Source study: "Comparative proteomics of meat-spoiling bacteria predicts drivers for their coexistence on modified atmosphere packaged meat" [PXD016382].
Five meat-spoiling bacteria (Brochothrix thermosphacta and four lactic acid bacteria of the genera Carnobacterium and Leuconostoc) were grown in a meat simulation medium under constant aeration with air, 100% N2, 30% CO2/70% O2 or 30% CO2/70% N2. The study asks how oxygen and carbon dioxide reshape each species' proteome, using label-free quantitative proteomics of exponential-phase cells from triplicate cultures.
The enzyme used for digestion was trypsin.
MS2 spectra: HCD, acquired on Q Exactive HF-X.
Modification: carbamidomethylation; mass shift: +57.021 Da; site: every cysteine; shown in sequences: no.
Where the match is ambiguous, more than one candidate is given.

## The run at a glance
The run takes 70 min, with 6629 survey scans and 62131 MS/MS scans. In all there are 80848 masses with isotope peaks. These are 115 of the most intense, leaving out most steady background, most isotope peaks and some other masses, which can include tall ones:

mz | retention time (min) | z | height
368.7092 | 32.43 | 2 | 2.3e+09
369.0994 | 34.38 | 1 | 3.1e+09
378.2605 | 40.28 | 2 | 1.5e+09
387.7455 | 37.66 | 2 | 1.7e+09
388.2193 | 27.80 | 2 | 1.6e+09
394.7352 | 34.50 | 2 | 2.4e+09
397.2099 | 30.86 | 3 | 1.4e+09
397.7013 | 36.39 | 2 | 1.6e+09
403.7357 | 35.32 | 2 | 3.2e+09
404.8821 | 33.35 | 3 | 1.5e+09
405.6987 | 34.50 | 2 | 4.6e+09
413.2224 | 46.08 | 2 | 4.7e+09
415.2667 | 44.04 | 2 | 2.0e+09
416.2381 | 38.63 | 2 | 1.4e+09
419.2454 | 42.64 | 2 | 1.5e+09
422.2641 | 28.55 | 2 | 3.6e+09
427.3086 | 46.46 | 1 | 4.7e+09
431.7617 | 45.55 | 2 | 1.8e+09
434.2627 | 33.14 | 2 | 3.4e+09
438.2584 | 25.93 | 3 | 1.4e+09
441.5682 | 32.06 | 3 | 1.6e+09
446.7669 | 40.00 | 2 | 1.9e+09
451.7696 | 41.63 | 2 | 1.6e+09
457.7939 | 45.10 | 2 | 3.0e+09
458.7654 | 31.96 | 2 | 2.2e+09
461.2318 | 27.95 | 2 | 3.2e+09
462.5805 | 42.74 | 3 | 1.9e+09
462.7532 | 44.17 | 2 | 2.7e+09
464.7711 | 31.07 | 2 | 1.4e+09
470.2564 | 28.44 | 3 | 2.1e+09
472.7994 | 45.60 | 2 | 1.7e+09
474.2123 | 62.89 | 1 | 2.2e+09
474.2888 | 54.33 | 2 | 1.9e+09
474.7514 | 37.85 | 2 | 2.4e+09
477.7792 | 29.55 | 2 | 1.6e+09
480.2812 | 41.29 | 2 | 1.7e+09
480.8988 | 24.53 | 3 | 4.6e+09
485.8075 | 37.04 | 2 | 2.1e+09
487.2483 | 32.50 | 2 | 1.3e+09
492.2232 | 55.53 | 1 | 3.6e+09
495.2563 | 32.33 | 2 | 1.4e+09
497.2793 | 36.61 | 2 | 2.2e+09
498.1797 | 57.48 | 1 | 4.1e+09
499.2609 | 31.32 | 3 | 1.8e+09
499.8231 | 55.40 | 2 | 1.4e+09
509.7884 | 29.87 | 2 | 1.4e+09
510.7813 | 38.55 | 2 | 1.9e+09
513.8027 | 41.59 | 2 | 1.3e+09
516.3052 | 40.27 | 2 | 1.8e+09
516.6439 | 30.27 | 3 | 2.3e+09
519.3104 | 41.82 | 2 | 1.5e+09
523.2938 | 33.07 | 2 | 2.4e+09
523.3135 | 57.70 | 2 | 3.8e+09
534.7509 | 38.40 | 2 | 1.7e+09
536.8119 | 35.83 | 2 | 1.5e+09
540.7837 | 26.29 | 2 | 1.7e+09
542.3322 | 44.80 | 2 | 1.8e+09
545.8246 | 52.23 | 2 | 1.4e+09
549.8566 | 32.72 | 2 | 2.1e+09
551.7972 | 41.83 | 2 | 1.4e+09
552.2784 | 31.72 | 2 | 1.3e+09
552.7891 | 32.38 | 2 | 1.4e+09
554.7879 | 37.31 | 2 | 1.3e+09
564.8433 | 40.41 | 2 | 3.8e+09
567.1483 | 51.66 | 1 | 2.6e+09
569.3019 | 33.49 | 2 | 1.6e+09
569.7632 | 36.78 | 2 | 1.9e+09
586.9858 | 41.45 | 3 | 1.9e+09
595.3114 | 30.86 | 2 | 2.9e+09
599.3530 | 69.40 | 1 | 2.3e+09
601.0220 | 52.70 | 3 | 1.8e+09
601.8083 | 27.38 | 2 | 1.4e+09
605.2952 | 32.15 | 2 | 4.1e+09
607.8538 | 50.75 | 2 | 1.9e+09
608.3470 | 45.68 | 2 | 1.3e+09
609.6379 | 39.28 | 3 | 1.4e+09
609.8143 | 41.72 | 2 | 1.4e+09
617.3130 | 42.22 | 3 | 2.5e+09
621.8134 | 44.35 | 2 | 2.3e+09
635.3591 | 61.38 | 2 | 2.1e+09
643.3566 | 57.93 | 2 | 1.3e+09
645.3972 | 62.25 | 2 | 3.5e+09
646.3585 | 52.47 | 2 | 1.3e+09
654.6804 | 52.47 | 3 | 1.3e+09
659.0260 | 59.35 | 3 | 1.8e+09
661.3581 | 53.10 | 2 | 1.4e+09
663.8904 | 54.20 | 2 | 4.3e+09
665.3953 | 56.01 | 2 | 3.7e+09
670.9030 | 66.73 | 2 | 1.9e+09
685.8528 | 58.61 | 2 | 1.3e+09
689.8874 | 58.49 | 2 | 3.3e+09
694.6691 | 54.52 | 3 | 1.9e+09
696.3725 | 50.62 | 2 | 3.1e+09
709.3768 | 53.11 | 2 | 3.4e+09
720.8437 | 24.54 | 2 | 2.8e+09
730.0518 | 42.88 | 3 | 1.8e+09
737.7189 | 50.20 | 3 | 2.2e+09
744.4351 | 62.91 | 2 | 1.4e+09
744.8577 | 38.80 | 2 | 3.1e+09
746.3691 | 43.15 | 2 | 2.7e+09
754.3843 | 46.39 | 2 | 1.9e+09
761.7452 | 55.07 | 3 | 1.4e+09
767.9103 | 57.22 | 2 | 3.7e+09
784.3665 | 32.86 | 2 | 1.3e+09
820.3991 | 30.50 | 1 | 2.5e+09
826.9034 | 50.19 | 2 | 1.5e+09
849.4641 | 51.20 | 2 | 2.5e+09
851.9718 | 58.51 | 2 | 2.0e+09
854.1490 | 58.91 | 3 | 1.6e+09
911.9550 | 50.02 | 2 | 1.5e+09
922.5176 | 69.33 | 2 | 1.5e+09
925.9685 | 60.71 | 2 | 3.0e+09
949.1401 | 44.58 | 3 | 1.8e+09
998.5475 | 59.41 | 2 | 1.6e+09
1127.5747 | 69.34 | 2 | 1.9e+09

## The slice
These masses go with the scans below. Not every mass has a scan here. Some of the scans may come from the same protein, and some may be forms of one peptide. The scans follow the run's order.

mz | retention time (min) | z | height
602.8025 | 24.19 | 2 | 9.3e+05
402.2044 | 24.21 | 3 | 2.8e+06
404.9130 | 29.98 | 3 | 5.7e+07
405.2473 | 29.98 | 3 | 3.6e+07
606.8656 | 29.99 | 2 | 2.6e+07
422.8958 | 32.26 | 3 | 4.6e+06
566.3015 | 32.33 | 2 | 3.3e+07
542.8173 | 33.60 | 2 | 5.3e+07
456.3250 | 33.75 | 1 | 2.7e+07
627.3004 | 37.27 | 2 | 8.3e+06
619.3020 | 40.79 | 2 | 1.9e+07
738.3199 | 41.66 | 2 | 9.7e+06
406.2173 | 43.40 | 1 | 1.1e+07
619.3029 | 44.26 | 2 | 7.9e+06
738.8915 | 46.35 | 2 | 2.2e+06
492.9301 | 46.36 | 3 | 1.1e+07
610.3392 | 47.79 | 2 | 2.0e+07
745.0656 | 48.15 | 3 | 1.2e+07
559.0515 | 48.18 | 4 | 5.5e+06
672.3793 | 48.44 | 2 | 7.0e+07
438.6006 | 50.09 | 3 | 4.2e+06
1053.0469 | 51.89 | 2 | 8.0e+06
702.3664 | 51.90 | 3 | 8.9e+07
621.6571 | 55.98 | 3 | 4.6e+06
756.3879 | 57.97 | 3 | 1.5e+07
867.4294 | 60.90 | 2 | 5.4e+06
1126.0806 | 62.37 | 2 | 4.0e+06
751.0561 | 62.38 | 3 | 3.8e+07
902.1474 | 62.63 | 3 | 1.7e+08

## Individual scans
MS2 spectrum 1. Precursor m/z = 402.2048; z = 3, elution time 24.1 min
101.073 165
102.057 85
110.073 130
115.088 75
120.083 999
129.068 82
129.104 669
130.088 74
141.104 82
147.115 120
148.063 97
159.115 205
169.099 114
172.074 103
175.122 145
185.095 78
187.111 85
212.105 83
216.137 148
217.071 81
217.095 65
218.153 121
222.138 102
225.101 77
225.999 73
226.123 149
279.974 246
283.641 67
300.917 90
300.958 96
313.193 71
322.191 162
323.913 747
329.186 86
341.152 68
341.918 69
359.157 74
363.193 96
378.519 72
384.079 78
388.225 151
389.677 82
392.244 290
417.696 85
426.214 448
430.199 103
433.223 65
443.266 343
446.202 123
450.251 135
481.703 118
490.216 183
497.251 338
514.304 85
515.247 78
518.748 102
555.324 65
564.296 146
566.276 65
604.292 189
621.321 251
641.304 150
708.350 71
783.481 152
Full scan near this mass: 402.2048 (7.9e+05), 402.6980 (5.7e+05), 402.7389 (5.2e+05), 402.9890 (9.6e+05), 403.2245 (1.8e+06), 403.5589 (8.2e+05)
Sequence: RPGDASGNQFR 0.99
From: Glycoside hydrolase family 38 C-terminal domain-containing protein (RAK27_00150, A0AAW9JTP4)
Fragment assignments: imm. Q 101.073 | imm. F 120.083 | y1 175.122 | b6-18^2 283.641 | y2 322.191 | internal PGDA 341.152 | b4 426.214 | y3-17 433.223 | y3 450.251 | b5 497.251 | y4 564.296 | b6-18 566.276 | y5-17 604.292 | y5 621.321 | b7 641.304 | y6 708.350

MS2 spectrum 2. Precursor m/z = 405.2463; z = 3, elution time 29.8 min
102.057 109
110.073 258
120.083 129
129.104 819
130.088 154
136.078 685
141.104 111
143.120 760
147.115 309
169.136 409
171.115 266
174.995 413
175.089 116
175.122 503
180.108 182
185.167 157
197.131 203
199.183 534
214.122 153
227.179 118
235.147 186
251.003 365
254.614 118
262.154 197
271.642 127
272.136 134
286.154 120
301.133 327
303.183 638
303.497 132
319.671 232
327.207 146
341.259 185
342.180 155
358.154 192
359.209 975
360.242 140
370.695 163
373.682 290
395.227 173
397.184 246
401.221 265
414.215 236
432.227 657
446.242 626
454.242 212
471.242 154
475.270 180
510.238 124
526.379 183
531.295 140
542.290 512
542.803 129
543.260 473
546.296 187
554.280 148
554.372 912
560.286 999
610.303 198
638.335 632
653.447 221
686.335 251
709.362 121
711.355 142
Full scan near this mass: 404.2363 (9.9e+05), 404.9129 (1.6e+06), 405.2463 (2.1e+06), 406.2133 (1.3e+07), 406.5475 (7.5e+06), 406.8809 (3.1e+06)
Sequence: KVIVGGVNSPSR as its M+1 isotope 0.99
From: Glutamate-1-semialdehyde 2,1-aminomutase (hemL, A0AAW9JTK6)
Fragment assignments: y1 175.122 | y3^2 180.108 | internal VGG 214.122 | y2 262.154 | y5-18^2 271.642 | y5-17^2 272.136 | internal IVGG 327.207 | b3 341.259 | y3-17 342.180 | y3 359.209 | y4 446.242 | a6 526.379 | y5-17 543.260 | b6 554.372 | y5 560.286 | b7 653.447

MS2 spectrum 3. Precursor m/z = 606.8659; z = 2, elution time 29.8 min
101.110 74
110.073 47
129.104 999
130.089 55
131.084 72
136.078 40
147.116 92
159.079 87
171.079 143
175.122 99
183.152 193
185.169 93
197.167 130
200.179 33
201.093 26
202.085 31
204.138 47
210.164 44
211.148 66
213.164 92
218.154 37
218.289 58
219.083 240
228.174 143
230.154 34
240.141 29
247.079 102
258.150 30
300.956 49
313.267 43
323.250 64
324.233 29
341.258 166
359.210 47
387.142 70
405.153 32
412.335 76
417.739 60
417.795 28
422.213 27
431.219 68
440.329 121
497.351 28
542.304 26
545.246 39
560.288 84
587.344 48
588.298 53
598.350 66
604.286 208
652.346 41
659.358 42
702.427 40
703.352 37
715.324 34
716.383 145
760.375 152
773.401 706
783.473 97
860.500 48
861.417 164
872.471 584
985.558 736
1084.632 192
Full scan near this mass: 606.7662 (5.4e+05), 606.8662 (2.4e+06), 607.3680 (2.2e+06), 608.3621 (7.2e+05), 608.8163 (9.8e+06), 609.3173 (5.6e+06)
Sequence: KVIVGGVNSPSR 0.99
From: Glutamate-1-semialdehyde 2,1-aminomutase (hemL, A0AAW9JTK6)
Fragment assignments: a1 101.110 | y1 175.122 | internal VI-28 185.169 | a2 200.179 | internal NS 202.085 | b2-18 210.164 | b2-17 211.148 | internal VI 213.164 | b2 228.174 | a3 313.267 | b3-18 323.250 | b3-17 324.233 | b3 341.258 | y3 359.210 | a4 412.335 | b4 440.329 | b5 497.351 | y5 560.288 | precursor-17^2 598.350 | y6 659.358 | y7 716.383 | y8 773.401 | y9 872.471 | y10 985.558 | y11 1084.632

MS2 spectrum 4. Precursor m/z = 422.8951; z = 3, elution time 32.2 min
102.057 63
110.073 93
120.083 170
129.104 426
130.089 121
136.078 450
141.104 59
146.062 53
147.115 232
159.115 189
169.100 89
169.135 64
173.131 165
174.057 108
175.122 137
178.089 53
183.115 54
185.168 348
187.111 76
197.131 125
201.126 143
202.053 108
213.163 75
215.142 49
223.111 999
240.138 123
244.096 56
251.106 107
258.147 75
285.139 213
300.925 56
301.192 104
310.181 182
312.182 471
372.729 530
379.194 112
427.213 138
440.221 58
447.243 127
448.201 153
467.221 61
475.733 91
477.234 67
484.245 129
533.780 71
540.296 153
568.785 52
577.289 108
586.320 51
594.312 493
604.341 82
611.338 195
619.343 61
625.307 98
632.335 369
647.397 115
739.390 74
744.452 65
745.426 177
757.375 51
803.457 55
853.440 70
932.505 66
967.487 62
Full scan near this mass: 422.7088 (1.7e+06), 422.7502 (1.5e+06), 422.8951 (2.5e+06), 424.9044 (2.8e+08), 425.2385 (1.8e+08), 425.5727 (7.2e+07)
Sequence: LSVNNQALDHR 0.99
From: Glycoside hydrolase family 38 C-terminal domain-containing protein (RAK27_00150, A0AAW9JTP4)
Fragment assignments: imm. H 110.073 | a2 173.131 | y1 175.122 | b2-18 183.115 | b2 201.126 | y2 312.182 | y3 427.213 | y8-17^2 475.733 | y8^2 484.245 | y9^2 533.780 | y4 540.296 | y10-17^2 568.785 | y10^2 577.289 | y5-17 594.312 | y5 611.338 | y6 739.390 | y7 853.440 | y8 967.487

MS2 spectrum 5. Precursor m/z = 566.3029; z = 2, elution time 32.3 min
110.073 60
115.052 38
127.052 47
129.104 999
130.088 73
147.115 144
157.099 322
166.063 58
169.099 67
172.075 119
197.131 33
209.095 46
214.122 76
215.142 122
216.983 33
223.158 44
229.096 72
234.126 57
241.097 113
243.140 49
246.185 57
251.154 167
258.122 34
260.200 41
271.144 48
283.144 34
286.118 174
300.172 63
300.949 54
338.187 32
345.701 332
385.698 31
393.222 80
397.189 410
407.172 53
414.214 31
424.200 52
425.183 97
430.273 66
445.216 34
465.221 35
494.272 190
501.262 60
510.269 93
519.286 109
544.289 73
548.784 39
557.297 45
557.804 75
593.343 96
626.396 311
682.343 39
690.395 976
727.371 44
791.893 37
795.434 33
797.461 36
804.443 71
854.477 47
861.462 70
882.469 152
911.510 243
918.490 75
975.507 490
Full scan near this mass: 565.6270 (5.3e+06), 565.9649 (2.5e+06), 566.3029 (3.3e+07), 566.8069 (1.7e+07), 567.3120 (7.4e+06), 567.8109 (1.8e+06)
Sequence: GVGGGNPVTM[Oxidation]VK 0.99
From: Glutamate-1-semialdehyde 2,1-aminomutase (hemL, A0AAW9JTK6)
Fragment assignments: internal GG 115.052 | a2 129.104 | y1-17 130.088 | y1 147.115 | b2 157.099 | internal GN 172.075 | internal PV 197.131 | b3 214.122 | internal GGN 229.096 | y2 246.185 | b4 271.144 | internal GGGN 286.118 | y6^2 345.701 | y3 393.222 | b6-18 424.200 | b6-17 425.183 | y4-64 430.273 | internal PVTM[Oxidation] 445.216 | y4 494.272 | internal PVTM[Oxidation]V 544.289 | precursor-18^2 557.297 | y5 593.343 | y6-64 626.396 | y6 690.395 | y8-64 797.461 | y7 804.443 | y8 861.462 | y10-64 911.510 | y9 918.490 | y10 975.507

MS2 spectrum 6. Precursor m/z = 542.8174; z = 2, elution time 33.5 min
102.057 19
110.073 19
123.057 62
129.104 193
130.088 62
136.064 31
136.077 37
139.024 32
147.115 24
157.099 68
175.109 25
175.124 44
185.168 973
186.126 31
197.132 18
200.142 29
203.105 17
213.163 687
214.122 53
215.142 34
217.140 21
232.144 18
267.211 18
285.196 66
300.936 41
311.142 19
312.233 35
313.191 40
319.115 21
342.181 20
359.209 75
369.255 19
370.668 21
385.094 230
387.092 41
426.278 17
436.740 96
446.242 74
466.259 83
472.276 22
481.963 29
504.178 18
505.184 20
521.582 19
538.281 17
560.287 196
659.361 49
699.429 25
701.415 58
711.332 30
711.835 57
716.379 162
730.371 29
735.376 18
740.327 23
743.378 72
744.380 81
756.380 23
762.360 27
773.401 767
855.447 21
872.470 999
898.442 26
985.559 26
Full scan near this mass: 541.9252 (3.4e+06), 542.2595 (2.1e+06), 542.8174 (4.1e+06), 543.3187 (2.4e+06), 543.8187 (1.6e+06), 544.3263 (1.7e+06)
Against scan 3, this peptide measures about 128.10 Da lighter. Recurring here: scan 3's y1, y3, y5, y6, y7, y8, y9 and y10. Shifted by that mass: that scan's b3 to 213.163 (b2 here), b4 to 312.233 (b3 here), b5 to 369.255 (b4 here).
Sequence: VIVGGVNSPSR 0.99
From: Glutamate-1-semialdehyde 2,1-aminomutase (hemL, A0AAW9JTK6)
Fragment assignments: internal VG-28 129.104 | internal VG 157.099 | y1 175.124 | a2 185.168 | internal VN-28 186.126 | b2 213.163 | internal VN 214.122 | b3 312.233 | internal VGGV 313.191 | y3-17 342.181 | y3 359.209 | b4 369.255 | b5 426.278 | y9^2 436.740 | y4 446.242 | y5 560.287 | y6 659.361 | y7 716.379 | y8-17 756.380 | y8 773.401 | y9-17 855.447 | y9 872.470 | y10 985.559

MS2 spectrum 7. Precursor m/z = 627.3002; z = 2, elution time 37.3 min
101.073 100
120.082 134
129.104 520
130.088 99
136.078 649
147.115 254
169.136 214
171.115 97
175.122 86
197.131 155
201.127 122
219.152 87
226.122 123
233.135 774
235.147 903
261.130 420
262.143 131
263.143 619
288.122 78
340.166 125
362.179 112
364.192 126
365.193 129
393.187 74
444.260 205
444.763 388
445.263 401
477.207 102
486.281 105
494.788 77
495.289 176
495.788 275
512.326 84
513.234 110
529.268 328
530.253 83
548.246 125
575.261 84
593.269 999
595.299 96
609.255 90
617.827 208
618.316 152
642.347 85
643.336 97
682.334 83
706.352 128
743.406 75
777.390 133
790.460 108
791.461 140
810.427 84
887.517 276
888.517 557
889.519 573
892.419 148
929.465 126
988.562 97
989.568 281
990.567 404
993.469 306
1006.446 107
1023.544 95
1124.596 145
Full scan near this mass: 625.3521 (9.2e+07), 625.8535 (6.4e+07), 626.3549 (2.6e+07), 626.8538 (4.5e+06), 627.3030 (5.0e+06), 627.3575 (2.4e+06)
Sequence: M[Oxidation]LTDAIPSM[Oxidation]DK 0.99
From: Glutamate-1-semialdehyde 2,1-aminomutase (hemL, A0AAW9JTK6)
Fragment assignments: y1-18 129.104 | y1-17 130.088 | y1 147.115 | b2-64 197.131 | a2 233.135 | b2 261.130 | y2 262.143 | internal TDA 288.122 | b3 362.179 | b4 477.207 | y5-64 529.268 | b5 548.246 | y5-18 575.261 | y5 593.269 | precursor-64^2 595.299 | y6 706.352 | y7 777.390 | y8 892.419 | y9-64 929.465 | y9 993.469

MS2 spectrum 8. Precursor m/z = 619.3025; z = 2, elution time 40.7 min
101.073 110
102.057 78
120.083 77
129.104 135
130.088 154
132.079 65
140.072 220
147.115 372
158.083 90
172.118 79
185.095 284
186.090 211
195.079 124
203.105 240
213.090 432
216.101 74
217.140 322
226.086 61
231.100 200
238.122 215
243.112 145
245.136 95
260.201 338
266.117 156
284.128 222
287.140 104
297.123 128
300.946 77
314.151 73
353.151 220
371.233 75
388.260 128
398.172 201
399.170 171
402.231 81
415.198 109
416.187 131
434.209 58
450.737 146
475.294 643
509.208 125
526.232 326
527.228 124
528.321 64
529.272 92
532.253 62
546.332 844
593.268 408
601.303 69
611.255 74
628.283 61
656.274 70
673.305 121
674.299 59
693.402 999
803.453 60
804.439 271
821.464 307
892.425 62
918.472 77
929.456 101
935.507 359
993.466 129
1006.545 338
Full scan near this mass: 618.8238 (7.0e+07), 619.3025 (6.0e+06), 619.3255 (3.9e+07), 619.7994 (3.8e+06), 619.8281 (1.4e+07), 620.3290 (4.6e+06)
Compared with scan 7, the neutral mass is about 16.00 Da lighter. Shared peaks include that scan's y1, y5, y8 and y9. Moved by the same mass: that scan's b2 to 245.136, b5 to 532.253.
Sequence: MLTDAIPSM[Oxidation]DK 0.90
From: Glutamate-1-semialdehyde 2,1-aminomutase (hemL, A0AAW9JTK6)
Fragment assignments: y1-18 129.104 | y1-17 130.088 | y1 147.115 | a2 217.140 | b2 245.136 | y5-64 529.272 | b5 532.253 | y5 593.268 | y8 892.425 | y9 993.466
Another precursor seems to contribute: ETANQFASQLK [z=2] - b2 231.100 | y2 260.201 | y3 388.260 | y4 475.294 | y5 546.332 | y6 693.402 | y7 821.464 | y8 935.507 | y9 1006.545

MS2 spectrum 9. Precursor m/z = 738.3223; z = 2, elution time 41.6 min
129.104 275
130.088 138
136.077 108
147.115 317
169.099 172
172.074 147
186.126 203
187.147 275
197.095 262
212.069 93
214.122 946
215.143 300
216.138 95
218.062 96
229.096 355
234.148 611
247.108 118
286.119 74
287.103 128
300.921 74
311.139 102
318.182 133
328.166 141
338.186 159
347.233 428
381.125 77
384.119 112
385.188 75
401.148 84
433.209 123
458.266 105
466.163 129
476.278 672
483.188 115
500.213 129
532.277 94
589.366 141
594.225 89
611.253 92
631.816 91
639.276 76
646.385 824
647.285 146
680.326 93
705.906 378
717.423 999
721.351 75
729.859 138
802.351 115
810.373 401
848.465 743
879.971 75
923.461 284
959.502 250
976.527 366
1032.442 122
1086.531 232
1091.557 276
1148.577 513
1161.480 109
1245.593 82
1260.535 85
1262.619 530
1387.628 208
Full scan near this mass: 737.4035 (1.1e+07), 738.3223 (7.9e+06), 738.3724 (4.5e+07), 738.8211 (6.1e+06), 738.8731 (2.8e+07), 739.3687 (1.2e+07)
Sequence: GDGCYLYDVDGNK 0.90
From: Glutamate-1-semialdehyde 2,1-aminomutase (hemL, A0AAW9JTK6)
Fragment assignments: y1-18 129.104 | y1-17 130.088 | imm. Y 136.077 | y1 147.115 | b3-18 212.069 | y3 318.182 | y4 433.209 | y5 532.277 | y7 810.373 | y8 923.461 | y9 1086.531
Another precursor seems to contribute: VNNGDQMAGIELSK [z=2] - b2 214.122 | y2 234.148 | b3 328.166 | y3 347.233 | b4 385.188 | y4 476.278 | b5 500.213 | y5 589.366 | y6 646.385 | y7 717.423 | y8 848.465 | y9 976.527 | y10 1091.557 | y11 1148.577 | y12 1262.619

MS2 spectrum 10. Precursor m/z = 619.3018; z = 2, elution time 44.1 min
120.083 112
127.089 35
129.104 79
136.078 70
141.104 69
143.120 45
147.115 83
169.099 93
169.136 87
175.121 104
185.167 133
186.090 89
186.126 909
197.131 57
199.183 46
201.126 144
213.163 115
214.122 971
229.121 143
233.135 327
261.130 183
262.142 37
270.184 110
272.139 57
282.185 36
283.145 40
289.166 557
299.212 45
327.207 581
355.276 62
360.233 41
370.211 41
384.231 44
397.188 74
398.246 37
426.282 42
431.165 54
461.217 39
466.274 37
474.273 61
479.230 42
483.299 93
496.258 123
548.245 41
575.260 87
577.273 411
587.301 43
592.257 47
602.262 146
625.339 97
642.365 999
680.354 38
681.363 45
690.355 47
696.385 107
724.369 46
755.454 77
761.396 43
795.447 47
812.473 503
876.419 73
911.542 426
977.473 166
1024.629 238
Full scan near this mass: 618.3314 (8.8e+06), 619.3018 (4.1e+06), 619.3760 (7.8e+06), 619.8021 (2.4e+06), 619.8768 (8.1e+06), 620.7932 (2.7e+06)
Compared with scan 7, the neutral mass is about 16.00 Da lighter. Shared peaks include that scan's b2, b5, y1 and y2. Moved by the same mass: scan 7's y5 to 577.273, y6 to 690.355, y7 to 761.396, y8 to 876.419, y9 to 977.473.
Sequence: M[Oxidation]LTDAIPSMDK 0.90
From: Glutamate-1-semialdehyde 2,1-aminomutase (hemL, A0AAW9JTK6)
Fragment assignments: y1-18 129.104 | y1 147.115 | b2-64 197.131 | a2 233.135 | b2 261.130 | y2 262.142 | b5 548.245 | y5 577.273 | precursor-64^2 587.301 | y6 690.355 | y7 761.396 | y8 876.419 | y9 977.473

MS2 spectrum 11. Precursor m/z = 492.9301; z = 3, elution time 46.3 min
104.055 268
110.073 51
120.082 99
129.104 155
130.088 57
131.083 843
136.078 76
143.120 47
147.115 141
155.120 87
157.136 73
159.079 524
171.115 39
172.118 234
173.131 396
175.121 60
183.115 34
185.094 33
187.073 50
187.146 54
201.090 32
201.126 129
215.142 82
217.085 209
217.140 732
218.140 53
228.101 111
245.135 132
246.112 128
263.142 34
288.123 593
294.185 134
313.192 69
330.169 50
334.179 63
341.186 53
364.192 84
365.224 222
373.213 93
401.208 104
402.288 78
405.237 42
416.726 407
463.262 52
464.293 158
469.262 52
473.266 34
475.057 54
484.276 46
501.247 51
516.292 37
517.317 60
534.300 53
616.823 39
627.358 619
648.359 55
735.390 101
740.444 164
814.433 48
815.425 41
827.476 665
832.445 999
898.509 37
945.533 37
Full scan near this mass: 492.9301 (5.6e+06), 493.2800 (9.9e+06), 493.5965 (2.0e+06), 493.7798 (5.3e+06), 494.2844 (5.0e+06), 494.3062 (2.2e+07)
Sequence: MLTDAIPSMDKVR 0.99
From: Glutamate-1-semialdehyde 2,1-aminomutase (hemL, A0AAW9JTK6)
Fragment assignments: imm. M 104.055 | y1 175.121 | a2 217.140 | b2 245.135 | internal TDA 288.123 | internal LTD 330.169 | internal LTDA 401.208 | y3 402.288 | y7^2 416.726 | y8^2 473.266 | y4 517.317 | y11^2 616.823 | y5 648.359 | y6 735.390 | y7-18 814.433 | y7-17 815.425 | y7 832.445 | y8 945.533
Another precursor seems to contribute: SASIYVAFK [z=2] - y1 147.115 | b2 159.079 | b3 246.112 | y2 294.185 | y3 365.224 | y4 464.293 | y5 627.358 | y6 740.444 | y7 827.476 | y8 898.509

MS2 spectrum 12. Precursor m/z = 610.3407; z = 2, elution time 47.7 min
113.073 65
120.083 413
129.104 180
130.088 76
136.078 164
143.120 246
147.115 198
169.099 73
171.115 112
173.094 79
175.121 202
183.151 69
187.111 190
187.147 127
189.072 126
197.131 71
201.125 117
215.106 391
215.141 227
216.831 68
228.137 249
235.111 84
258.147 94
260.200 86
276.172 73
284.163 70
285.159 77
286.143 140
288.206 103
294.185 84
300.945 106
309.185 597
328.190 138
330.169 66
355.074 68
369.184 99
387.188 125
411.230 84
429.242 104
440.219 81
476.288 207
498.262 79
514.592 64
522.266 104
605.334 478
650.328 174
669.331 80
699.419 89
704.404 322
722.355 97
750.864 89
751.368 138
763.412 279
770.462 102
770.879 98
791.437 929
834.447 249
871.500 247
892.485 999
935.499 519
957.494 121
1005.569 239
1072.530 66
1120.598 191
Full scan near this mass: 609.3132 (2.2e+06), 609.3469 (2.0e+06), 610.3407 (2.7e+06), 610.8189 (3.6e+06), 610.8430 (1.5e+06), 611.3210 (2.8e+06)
Sequence: VDITSVESITR 0.99
From: Short chain dehydrogenase (RAK27_00845, A0AAW9K4E1)
Fragment assignments: y1 175.121 | a2 187.111 | b2 215.106 | y2 276.172 | b3 328.190 | internal DIT 330.169 | b4-18 411.230 | b4 429.242 | y4 476.288 | b5-18 498.262 | y5 605.334 | y6 704.404 | y7 791.437 | y8 892.485 | y9 1005.569 | y10 1120.598
Another precursor seems to contribute: DGITALQM[Oxidation]DIK [z=2] - y1 147.115 | y2 260.200 | b3 286.143 | y4 522.266 | y5 650.328 | y6 763.412 | y7 834.447 | y8 935.499

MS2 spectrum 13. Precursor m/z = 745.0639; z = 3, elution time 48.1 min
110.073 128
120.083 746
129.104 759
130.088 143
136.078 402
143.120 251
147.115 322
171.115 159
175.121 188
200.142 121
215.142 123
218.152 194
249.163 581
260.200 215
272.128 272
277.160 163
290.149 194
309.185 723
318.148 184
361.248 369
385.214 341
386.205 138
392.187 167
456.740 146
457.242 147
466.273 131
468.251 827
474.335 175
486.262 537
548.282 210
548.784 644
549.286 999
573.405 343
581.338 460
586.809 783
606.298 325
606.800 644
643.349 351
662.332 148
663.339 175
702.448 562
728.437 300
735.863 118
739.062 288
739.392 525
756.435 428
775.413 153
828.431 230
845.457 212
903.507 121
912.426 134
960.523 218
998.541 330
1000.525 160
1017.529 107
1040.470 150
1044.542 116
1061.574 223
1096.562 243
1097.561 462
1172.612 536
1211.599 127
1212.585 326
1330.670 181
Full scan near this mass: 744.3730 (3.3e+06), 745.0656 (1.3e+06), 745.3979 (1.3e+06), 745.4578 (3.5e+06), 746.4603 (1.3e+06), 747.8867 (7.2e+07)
Sequence: KAADTGVLFGTPTEHEITFAK 0.99
From: Glutamate-1-semialdehyde 2,1-aminomutase (hemL, A0AAW9JTK6)
Fragment assignments: imm. H 110.073 | imm. F 120.083 | y1-18 129.104 | y1-17 130.088 | y1 147.115 | b2 200.142 | y2 218.152 | b4 386.205 | y4 466.273 | y10^2 586.809 | b7 643.349 | a8 728.437 | precursor-18^3 739.062 | precursor-17^3 739.392 | b8 756.435 | y7-17 828.431 | y7 845.457 | b9 903.507 | b10 960.523 | y19^2 1017.529 | b11-17 1044.542 | b11 1061.574 | y10 1172.612 | y12 1330.670

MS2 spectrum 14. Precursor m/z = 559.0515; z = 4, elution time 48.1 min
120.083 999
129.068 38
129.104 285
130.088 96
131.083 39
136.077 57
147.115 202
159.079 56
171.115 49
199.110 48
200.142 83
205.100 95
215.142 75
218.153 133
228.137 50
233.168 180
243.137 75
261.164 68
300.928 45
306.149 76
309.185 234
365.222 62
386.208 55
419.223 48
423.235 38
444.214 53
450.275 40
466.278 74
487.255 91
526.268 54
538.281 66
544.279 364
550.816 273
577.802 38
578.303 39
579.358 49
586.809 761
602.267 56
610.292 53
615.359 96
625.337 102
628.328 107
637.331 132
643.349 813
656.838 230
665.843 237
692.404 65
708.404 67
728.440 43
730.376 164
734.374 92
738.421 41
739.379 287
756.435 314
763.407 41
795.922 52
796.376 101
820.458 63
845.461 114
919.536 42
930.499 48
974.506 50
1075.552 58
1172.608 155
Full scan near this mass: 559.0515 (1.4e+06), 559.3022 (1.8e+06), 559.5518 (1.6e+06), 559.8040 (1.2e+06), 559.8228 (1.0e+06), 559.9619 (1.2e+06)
The same neutral mass as scan 13, in a different charge state and at about the same time. Recurring here: that scan's b4, b7, b8, y1, y2, y7, y10 and y10^2.
Sequence: KAADTGVLFGTPTEHEITFAK 0.99
From: Glutamate-1-semialdehyde 2,1-aminomutase (hemL, A0AAW9JTK6)
Fragment assignments: imm. F 120.083 | y1-18 129.104 | y1-17 130.088 | internal TG-28 131.083 | y1 147.115 | internal TG 159.079 | internal TP-28 171.115 | internal TP 199.110 | b2 200.142 | internal FG 205.100 | internal IT 215.142 | y2 218.153 | internal LF-28 233.168 | internal EI 243.137 | internal LF 261.164 | internal FGT 306.149 | y3 365.222 | b4 386.208 | y7^2 423.235 | b5 487.255 | b6-18 526.268 | y9^2 538.281 | b6 544.279 | y10-18^2 577.802 | y10-18^2 M+1 578.303 | y5 579.358 | y10^2 586.809 | b7-18 625.337 | y11-18^2 628.328 | y11^2 637.331 | b7 643.349 | y12-18^2 656.838 | y12^2 665.843 | y6 708.404 | a8 728.440 | y13-18^2 730.376 | b8-18 738.421 | y13^2 739.379 | b8 756.435 | y14^2 795.922 | y7 845.461 | y8 974.506 | y9 1075.552 | y10 1172.608

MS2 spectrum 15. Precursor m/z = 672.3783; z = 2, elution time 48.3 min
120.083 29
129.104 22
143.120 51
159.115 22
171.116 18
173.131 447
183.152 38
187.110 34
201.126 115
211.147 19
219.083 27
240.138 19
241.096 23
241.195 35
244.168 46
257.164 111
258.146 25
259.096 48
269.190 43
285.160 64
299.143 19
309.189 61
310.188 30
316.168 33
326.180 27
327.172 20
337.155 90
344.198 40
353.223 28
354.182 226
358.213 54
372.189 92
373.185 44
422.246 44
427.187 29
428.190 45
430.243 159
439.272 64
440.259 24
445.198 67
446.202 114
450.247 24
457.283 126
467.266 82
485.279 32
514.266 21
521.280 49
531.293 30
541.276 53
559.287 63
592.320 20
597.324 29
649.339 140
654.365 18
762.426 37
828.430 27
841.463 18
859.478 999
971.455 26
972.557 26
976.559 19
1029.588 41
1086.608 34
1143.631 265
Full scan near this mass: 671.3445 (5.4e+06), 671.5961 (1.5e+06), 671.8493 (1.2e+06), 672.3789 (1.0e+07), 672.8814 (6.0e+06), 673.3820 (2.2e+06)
Sequence: SIGGGLPIGAYGGPK 0.99
From: Glutamate-1-semialdehyde 2,1-aminomutase (hemL, A0AAW9JTK6)
Fragment assignments: y1-18 129.104 | internal IG-28 143.120 | internal IG 171.116 | a2 173.131 | internal LP-28 183.152 | b2 201.126 | internal LP 211.147 | b3-18 240.138 | y2 244.168 | b3 258.146 | internal IGGG 285.160 | a5 344.198 | b5-18 354.182 | y4 358.213 | b5 372.189 | y9^2 430.243 | a6 457.283 | b6-18 467.266 | b6 485.279 | y5 521.280 | y6 592.320 | y7 649.339 | y8 762.426 | y9 859.478 | y10 972.557 | y11 1029.588 | y12 1086.608 | y13 1143.631

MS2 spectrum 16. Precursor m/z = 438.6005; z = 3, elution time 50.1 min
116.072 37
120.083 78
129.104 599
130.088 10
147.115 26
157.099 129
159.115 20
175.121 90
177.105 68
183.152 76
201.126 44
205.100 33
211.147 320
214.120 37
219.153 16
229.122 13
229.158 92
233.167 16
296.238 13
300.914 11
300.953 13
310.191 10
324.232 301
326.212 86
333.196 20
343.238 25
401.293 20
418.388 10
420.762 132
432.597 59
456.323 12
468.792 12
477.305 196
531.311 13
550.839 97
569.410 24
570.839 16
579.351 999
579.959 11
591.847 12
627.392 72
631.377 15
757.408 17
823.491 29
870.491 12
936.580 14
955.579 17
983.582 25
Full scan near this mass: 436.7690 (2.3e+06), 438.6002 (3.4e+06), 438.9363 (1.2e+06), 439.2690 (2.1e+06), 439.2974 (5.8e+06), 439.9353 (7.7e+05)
Sequence: GVGFLGRPELLR 0.99
From: Glycoside hydrolase family 38 C-terminal domain-containing protein (RAK27_00150, A0AAW9JTP4)
Fragment assignments: imm. F 120.083 | a2 129.104 | b2 157.099 | y1 175.121 | internal GF-28 177.105 | internal GF 205.100 | b3 214.120 | y3 401.293 | y7^2 420.762 | precursor-18^3 432.597 | y8-17^2 468.792 | y8^2 477.305 | y9^2 550.839 | y10-17^2 570.839 | y10^2 579.351 | y5 627.392 | y7-17 823.491 | y8-17 936.580

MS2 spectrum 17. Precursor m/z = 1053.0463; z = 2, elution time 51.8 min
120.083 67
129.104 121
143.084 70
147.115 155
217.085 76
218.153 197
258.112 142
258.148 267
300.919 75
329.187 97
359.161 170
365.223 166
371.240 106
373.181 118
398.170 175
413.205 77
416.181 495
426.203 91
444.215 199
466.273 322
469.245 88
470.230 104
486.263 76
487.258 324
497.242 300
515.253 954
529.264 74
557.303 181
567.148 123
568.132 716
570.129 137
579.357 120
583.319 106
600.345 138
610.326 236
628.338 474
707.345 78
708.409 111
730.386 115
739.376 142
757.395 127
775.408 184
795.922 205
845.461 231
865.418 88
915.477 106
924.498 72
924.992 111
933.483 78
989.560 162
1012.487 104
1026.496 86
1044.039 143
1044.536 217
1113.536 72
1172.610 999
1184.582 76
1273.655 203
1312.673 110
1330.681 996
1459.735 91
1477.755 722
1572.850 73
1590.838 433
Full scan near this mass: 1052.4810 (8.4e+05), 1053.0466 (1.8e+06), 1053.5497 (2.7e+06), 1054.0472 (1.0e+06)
Relative to scan 13, this peptide measures about 128.09 Da lighter. Shared peaks include that scan's y1, y2, y4, y7, y10 and y12. Shifted by that mass: that scan's b4 to 258.112 (b3 here), b7 to 515.253 (b6 here), b8 to 628.338 (b7 here), b9 to 775.408 (b8 here), b11 to 933.483 (b10 here).
Sequence: AADTGVLFGTPTEHEITFAK 0.99
From: Glutamate-1-semialdehyde 2,1-aminomutase (hemL, A0AAW9JTK6)
Fragment assignments: imm. F 120.083 | y1-18 129.104 | b2 143.084 | y1 147.115 | internal DT 217.085 | y2 218.153 | b3 258.112 | internal TGV 258.148 | b4 359.161 | y3 365.223 | b5-18 398.170 | b5 416.181 | y4 466.273 | a6 487.258 | b6-18 497.242 | b6 515.253 | y5 579.357 | a7 600.345 | b7-18 610.326 | b7 628.338 | internal PTEHEI 707.345 | y13^2 739.376 | b8-18 757.395 | b8 775.408 | y14^2 795.922 | y7 845.461 | b10-18 915.477 | y17^2 924.498 | y17^2 M+1 924.992 | b10 933.483 | precursor-18^2 1044.039 | precursor-17^2 1044.536 | y10 1172.610 | y11 1273.655 | y12-18 1312.673 | y12 1330.681 | y13-18 1459.735 | y13 1477.755 | y14 1590.838

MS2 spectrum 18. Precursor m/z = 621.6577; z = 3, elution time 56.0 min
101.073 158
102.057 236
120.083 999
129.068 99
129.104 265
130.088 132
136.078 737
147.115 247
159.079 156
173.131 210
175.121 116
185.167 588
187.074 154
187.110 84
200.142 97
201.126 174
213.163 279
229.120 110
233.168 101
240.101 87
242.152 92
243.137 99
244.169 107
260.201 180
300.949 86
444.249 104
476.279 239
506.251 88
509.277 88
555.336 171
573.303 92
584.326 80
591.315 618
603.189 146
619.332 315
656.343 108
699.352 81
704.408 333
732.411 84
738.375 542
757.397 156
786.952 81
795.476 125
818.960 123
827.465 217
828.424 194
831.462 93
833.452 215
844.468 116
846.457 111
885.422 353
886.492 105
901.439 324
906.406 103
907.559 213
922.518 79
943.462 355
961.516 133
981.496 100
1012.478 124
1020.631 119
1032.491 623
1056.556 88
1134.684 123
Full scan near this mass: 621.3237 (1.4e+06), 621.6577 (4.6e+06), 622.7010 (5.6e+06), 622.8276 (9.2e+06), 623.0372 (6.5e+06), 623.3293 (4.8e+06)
Sequence: KSVEFLEQYFDSEIK as its M+1 isotope 0.99
From: inorganic diphosphatase (RAK27_06330, A0AAW9JSL2)
Fragment assignments: imm. Q 101.073 | imm. E 102.057 | imm. F 120.083 | y1-18 129.104 | y1-17 130.088 | imm. Y 136.078 | y1 147.115 | y2 260.201 | b4 444.249 | y4 476.279 | y8-18^2 506.251 | b5-18 573.303 | b5 591.315 | b6 704.408 | y6 738.375 | b7 833.452 | y7 901.439 | b8 961.516 | y8-17 1012.478

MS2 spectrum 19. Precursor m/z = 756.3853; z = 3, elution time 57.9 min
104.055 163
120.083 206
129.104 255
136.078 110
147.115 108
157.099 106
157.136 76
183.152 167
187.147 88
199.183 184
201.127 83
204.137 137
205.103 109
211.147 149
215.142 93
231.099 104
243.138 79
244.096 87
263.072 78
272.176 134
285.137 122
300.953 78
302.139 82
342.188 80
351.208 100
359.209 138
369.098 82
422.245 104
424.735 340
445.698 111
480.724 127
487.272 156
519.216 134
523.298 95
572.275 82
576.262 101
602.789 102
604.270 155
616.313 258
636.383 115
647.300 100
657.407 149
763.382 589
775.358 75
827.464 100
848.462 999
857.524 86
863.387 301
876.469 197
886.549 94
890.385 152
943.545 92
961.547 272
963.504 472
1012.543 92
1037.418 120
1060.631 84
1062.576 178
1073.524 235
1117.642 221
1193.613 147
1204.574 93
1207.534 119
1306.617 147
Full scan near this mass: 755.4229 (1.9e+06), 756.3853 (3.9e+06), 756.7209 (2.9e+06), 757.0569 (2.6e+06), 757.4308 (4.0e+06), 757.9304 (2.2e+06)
Sequence: FHYGAAQDM[Oxidation]LGVIPDLTAFGK 0.99
From: Glutamate-1-semialdehyde 2,1-aminomutase (hemL, A0AAW9JTK6)
Fragment assignments: imm. M 104.055 | imm. F 120.083 | y1-18 129.104 | imm. Y 136.078 | y1 147.115 | internal GV 157.099 | internal IP-28 183.152 | internal LT-28 187.147 | y2 204.137 | internal IP 211.147 | internal LT 215.142 | internal QD 244.096 | internal DM[Oxidation] 263.072 | b2 285.137 | y3 351.208 | y4 422.245 | y8^2 424.735 | b8^2 445.698 | b9^2 519.216 | y5 523.298 | b5 576.262 | b11^2 604.270 | y6 636.383 | b6 647.300 | b7 775.358 | y8 848.462 | b8 890.385 | y9-18 943.545 | y9 961.547 | b9 1037.418 | y11 1117.642 | b11 1207.534 | b12 1306.617

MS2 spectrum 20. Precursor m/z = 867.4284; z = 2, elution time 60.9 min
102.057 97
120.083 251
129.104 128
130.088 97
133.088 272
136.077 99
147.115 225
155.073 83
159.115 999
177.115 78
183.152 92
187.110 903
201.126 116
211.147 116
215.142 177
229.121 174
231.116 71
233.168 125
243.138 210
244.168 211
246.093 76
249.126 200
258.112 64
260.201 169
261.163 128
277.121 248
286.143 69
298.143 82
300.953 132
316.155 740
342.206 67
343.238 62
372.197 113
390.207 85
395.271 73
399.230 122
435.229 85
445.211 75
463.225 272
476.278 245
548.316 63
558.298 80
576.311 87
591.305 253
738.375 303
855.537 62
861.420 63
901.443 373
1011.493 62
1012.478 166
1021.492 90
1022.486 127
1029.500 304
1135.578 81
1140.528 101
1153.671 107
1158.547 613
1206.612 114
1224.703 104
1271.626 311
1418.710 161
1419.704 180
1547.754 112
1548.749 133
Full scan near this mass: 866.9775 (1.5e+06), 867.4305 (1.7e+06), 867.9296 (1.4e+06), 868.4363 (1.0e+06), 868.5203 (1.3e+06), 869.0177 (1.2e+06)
Sequence: SVEFLEQYFDSEIK 0.99
From: inorganic diphosphatase (RAK27_06330, A0AAW9JSL2)
Fragment assignments: imm. E 102.057 | imm. F 120.083 | y1-18 129.104 | y1-17 130.088 | imm. Y 136.077 | y1 147.115 | a2 159.115 | b2 187.110 | internal VE-28 201.126 | internal LE-28 215.142 | internal VE 229.121 | internal FL-28 233.168 | internal LE 243.138 | internal EF-28 249.126 | internal EQ 258.112 | y2 260.201 | internal FL 261.163 | internal EF 277.121 | b3-18 298.143 | b3 316.155 | internal EFL-18 372.197 | internal EFL 390.207 | a4 435.229 | b4-18 445.211 | b4 463.225 | y4 476.278 | a5 548.316 | b5-18 558.298 | b5 576.311 | y5 591.305 | y6 738.375 | y7 901.443 | y8-18 1011.493 | y8-17 1012.478 | y8 1029.500 | y9-18 1140.528 | y9 1158.547 | y10 1271.626 | y11 1418.710 | y11 M+1 1419.704 | y12 1547.754 | y12 M+1 1548.749

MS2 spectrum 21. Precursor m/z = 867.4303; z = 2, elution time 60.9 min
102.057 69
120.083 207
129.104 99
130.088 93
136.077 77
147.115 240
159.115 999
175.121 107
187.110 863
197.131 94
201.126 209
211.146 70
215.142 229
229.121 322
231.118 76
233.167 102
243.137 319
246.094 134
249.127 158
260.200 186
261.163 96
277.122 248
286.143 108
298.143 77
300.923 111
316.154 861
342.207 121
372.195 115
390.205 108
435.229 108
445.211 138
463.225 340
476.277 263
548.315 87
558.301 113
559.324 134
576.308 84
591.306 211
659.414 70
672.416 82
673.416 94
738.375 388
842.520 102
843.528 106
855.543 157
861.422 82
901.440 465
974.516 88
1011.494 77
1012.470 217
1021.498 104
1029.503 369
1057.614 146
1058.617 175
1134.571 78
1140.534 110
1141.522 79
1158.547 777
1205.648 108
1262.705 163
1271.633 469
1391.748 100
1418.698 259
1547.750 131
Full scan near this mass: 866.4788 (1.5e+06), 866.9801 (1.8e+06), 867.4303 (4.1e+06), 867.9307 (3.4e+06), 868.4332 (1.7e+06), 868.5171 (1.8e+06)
The same precursor as scan 20 and at about the same time. Recurring here: scan 20's y5, y6, y7, y8, y9, y10, y11 and y12.
Sequence: SVEFLEQYFDSEIK 0.99
From: inorganic diphosphatase (RAK27_06330, A0AAW9JSL2)
Fragment assignments: imm. E 102.057 | imm. F 120.083 | y1-18 129.104 | y1-17 130.088 | imm. Y 136.077 | y1 147.115 | a2 159.115 | b2 187.110 | internal VE-28 201.126 | internal VE 229.121 | internal FL-28 233.167 | internal EF-28 249.127 | y2 260.200 | internal FL 261.163 | internal EF 277.122 | b3-18 298.143 | b3 316.154 | internal EFL-18 372.195 | internal EFL 390.205 | a4 435.229 | b4-18 445.211 | b4 463.225 | y4 476.277 | a5 548.315 | b5-18 558.301 | b5 576.308 | y5 591.306 | y6 738.375 | y7 901.440 | y8-18 1011.494 | y8-17 1012.470 | y8 1029.503 | y9-18 1140.534 | y9-17 1141.522 | y9 1158.547 | y10 1271.633 | y11 1418.698 | y12 1547.750
Another precursor seems to contribute: EIVEGFSQGILGDVIR [z=2] - y1 175.121 | b2 243.137 | b3 342.207 | y5 559.324 | y6 672.416 | y8 842.520 | y10 1057.614

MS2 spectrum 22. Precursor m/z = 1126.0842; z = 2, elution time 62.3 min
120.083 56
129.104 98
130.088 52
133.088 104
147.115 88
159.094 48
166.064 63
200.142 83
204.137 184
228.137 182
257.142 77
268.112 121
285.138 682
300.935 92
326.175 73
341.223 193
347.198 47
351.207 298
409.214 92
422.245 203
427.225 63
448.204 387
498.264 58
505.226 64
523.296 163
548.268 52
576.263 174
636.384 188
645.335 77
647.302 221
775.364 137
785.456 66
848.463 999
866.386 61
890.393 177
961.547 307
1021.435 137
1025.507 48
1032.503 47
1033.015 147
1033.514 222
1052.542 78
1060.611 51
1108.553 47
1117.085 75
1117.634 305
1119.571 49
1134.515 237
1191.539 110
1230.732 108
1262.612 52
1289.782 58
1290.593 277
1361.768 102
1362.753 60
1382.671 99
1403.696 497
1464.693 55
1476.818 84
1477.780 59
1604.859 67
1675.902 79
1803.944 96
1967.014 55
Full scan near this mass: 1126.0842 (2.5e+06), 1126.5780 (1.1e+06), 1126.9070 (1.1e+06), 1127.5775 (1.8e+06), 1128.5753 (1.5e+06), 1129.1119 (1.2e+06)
Compared with scan 19, the neutral mass is about 15.98 Da lighter. Shared peaks include scan 19's y2, y3, y4, y5, y6, y8, y9 and y11. Shifted by that mass: that scan's b9 to 1021.435, b11 to 1191.539.
Sequence: FHYGAAQDMLGVIPDLTAFGK 0.99
From: Glutamate-1-semialdehyde 2,1-aminomutase (hemL, A0AAW9JTK6)
Fragment assignments: imm. F 120.083 | y1-18 129.104 | y1-17 130.088 | y1 147.115 | y2 204.137 | a2 257.142 | b2 285.138 | internal IPD 326.175 | y3 351.207 | y4 422.245 | internal PDLT 427.225 | b3 448.204 | internal PDLTA 498.264 | b4 505.226 | y5 523.296 | a5 548.268 | b5 576.263 | y6 636.384 | internal PDLTAF 645.335 | b6 647.302 | b7 775.364 | y8 848.463 | b8 890.393 | y9 961.547 | b9 1021.435 | y20^2 1052.542 | y10 1060.611 | precursor-18^2 1117.085 | y11 1117.634 | b10 1134.515 | b11 1191.539 | y12 1230.732 | y13 1361.768 | b13 1403.696 | y15 1604.859 | y16 1675.902 | y18 1803.944 | y19 1967.014

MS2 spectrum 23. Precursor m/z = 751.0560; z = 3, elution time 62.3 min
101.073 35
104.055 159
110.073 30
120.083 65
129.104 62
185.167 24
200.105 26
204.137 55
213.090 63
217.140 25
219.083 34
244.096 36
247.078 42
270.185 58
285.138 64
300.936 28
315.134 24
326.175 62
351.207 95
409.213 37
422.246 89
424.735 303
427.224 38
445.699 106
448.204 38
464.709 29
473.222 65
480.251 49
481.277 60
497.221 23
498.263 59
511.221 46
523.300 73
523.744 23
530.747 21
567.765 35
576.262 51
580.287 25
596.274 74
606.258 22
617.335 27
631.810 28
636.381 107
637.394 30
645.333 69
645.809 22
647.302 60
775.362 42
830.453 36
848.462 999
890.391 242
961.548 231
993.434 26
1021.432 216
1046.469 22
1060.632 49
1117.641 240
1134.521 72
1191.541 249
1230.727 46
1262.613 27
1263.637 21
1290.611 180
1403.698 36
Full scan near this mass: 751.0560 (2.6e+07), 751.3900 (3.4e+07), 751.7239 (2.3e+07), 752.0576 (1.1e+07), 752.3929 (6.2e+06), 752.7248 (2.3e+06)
The same neutral mass as scan 22, at another charge and at about the same time. Shared peaks include that scan's y3, y4, y5, y6, y8, y9, y11 and y12.
Sequence: FHYGAAQDMLGVIPDLTAFGK 0.99
From: Glutamate-1-semialdehyde 2,1-aminomutase (hemL, A0AAW9JTK6)
Fragment assignments: imm. Q 101.073 | imm. M 104.055 | imm. H 110.073 | imm. F 120.083 | y1-18 129.104 | internal AQ 200.105 | y2 204.137 | internal PD 213.090 | internal DM-28 219.083 | internal QD 244.096 | internal DM 247.078 | internal LGV 270.185 | b2 285.138 | internal AQD 315.134 | internal IPD 326.175 | y3 351.207 | y4 422.246 | y8^2 424.735 | internal PDLT 427.224 | b8^2 445.699 | b3 448.204 | y9^2 481.277 | internal PDLTA 498.263 | b9^2 511.221 | y5 523.300 | b10^2 567.765 | b5 576.262 | b11^2 596.274 | y6 636.381 | internal PDLTAF 645.333 | b12^2 645.809 | b6 647.302 | b7 775.362 | y8-18 830.453 | y8 848.462 | b8 890.391 | y9 961.548 | a9 993.434 | b9 1021.432 | y11 1117.641 | b10 1134.521 | b11 1191.541 | y12 1230.727 | a12 1262.613 | b12 1290.611 | b13 1403.698

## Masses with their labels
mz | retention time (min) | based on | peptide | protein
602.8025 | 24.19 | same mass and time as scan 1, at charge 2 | RPGDASGNQFR | Glycoside hydrolase family 38 C-terminal domain-containing protein (A0AAW9JTP4)
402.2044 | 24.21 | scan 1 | RPGDASGNQFR | Glycoside hydrolase family 38 C-terminal domain-containing protein (A0AAW9JTP4)
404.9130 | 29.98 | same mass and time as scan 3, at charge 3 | KVIVGGVNSPSR | hemL
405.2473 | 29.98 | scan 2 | KVIVGGVNSPSR as its M+1 isotope | hemL
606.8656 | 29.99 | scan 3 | KVIVGGVNSPSR | hemL
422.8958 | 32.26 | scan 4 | LSVNNQALDHR | Glycoside hydrolase family 38 C-terminal domain-containing protein (A0AAW9JTP4)
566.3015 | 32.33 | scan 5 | GVGGGNPVTM[Oxidation]VK | hemL
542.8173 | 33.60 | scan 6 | VIVGGVNSPSR | hemL
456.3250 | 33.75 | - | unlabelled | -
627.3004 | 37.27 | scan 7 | M[Oxidation]LTDAIPSM[Oxidation]DK | hemL
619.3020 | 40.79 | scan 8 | MLTDAIPSM[Oxidation]DK | hemL
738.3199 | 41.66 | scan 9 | GDGCYLYDVDGNK | hemL
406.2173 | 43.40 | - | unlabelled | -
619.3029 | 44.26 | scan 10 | M[Oxidation]LTDAIPSMDK | hemL
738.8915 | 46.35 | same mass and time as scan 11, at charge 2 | MLTDAIPSMDKVR | hemL
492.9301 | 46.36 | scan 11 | MLTDAIPSMDKVR | hemL
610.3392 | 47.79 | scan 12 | VDITSVESITR | Short chain dehydrogenase (A0AAW9K4E1)
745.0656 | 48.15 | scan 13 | KAADTGVLFGTPTEHEITFAK | hemL
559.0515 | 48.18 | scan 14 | KAADTGVLFGTPTEHEITFAK | hemL
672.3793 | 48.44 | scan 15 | SIGGGLPIGAYGGPK | hemL
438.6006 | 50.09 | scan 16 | GVGFLGRPELLR | Glycoside hydrolase family 38 C-terminal domain-containing protein (A0AAW9JTP4)
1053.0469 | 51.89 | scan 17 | AADTGVLFGTPTEHEITFAK | hemL
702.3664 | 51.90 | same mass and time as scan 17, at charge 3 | AADTGVLFGTPTEHEITFAK | hemL
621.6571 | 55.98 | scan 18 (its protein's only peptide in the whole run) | KSVEFLEQYFDSEIK as its M+1 isotope | inorganic diphosphatase (A0AAW9JSL2) (rests on one peptide)
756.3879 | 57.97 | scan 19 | FHYGAAQDM[Oxidation]LGVIPDLTAFGK | hemL
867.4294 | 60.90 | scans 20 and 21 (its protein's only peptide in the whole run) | SVEFLEQYFDSEIK | inorganic diphosphatase (A0AAW9JSL2) (rests on one peptide)
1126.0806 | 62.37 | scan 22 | FHYGAAQDMLGVIPDLTAFGK | hemL
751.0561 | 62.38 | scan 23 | FHYGAAQDMLGVIPDLTAFGK | hemL
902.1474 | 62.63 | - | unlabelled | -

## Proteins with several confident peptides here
- Scans 1, 4 and 16: 3 peptides of Glycoside hydrolase family 38 C-terminal domain-containing protein (RAK27_00150, A0AAW9JTP4). These scans cover residues 599-609 and 696-718 of its 875 residues.
- Scans 2, 3, 5, 6, 7, 8, 9, 10, 11, 13, 14, 15, 17, 19, 22 and 23: 10 peptides of Glutamate-1-semialdehyde 2,1-aminomutase (hemL, A0AAW9JTK6). These scans cover residues 16-27, 31-55, 81-114 and 249-284 of its 430 residues.
- Scans 18, 20 and 21: 2 peptides of inorganic diphosphatase (RAK27_06330, A0AAW9JSL2). These scans cover residues 92-106 of its 109 residues.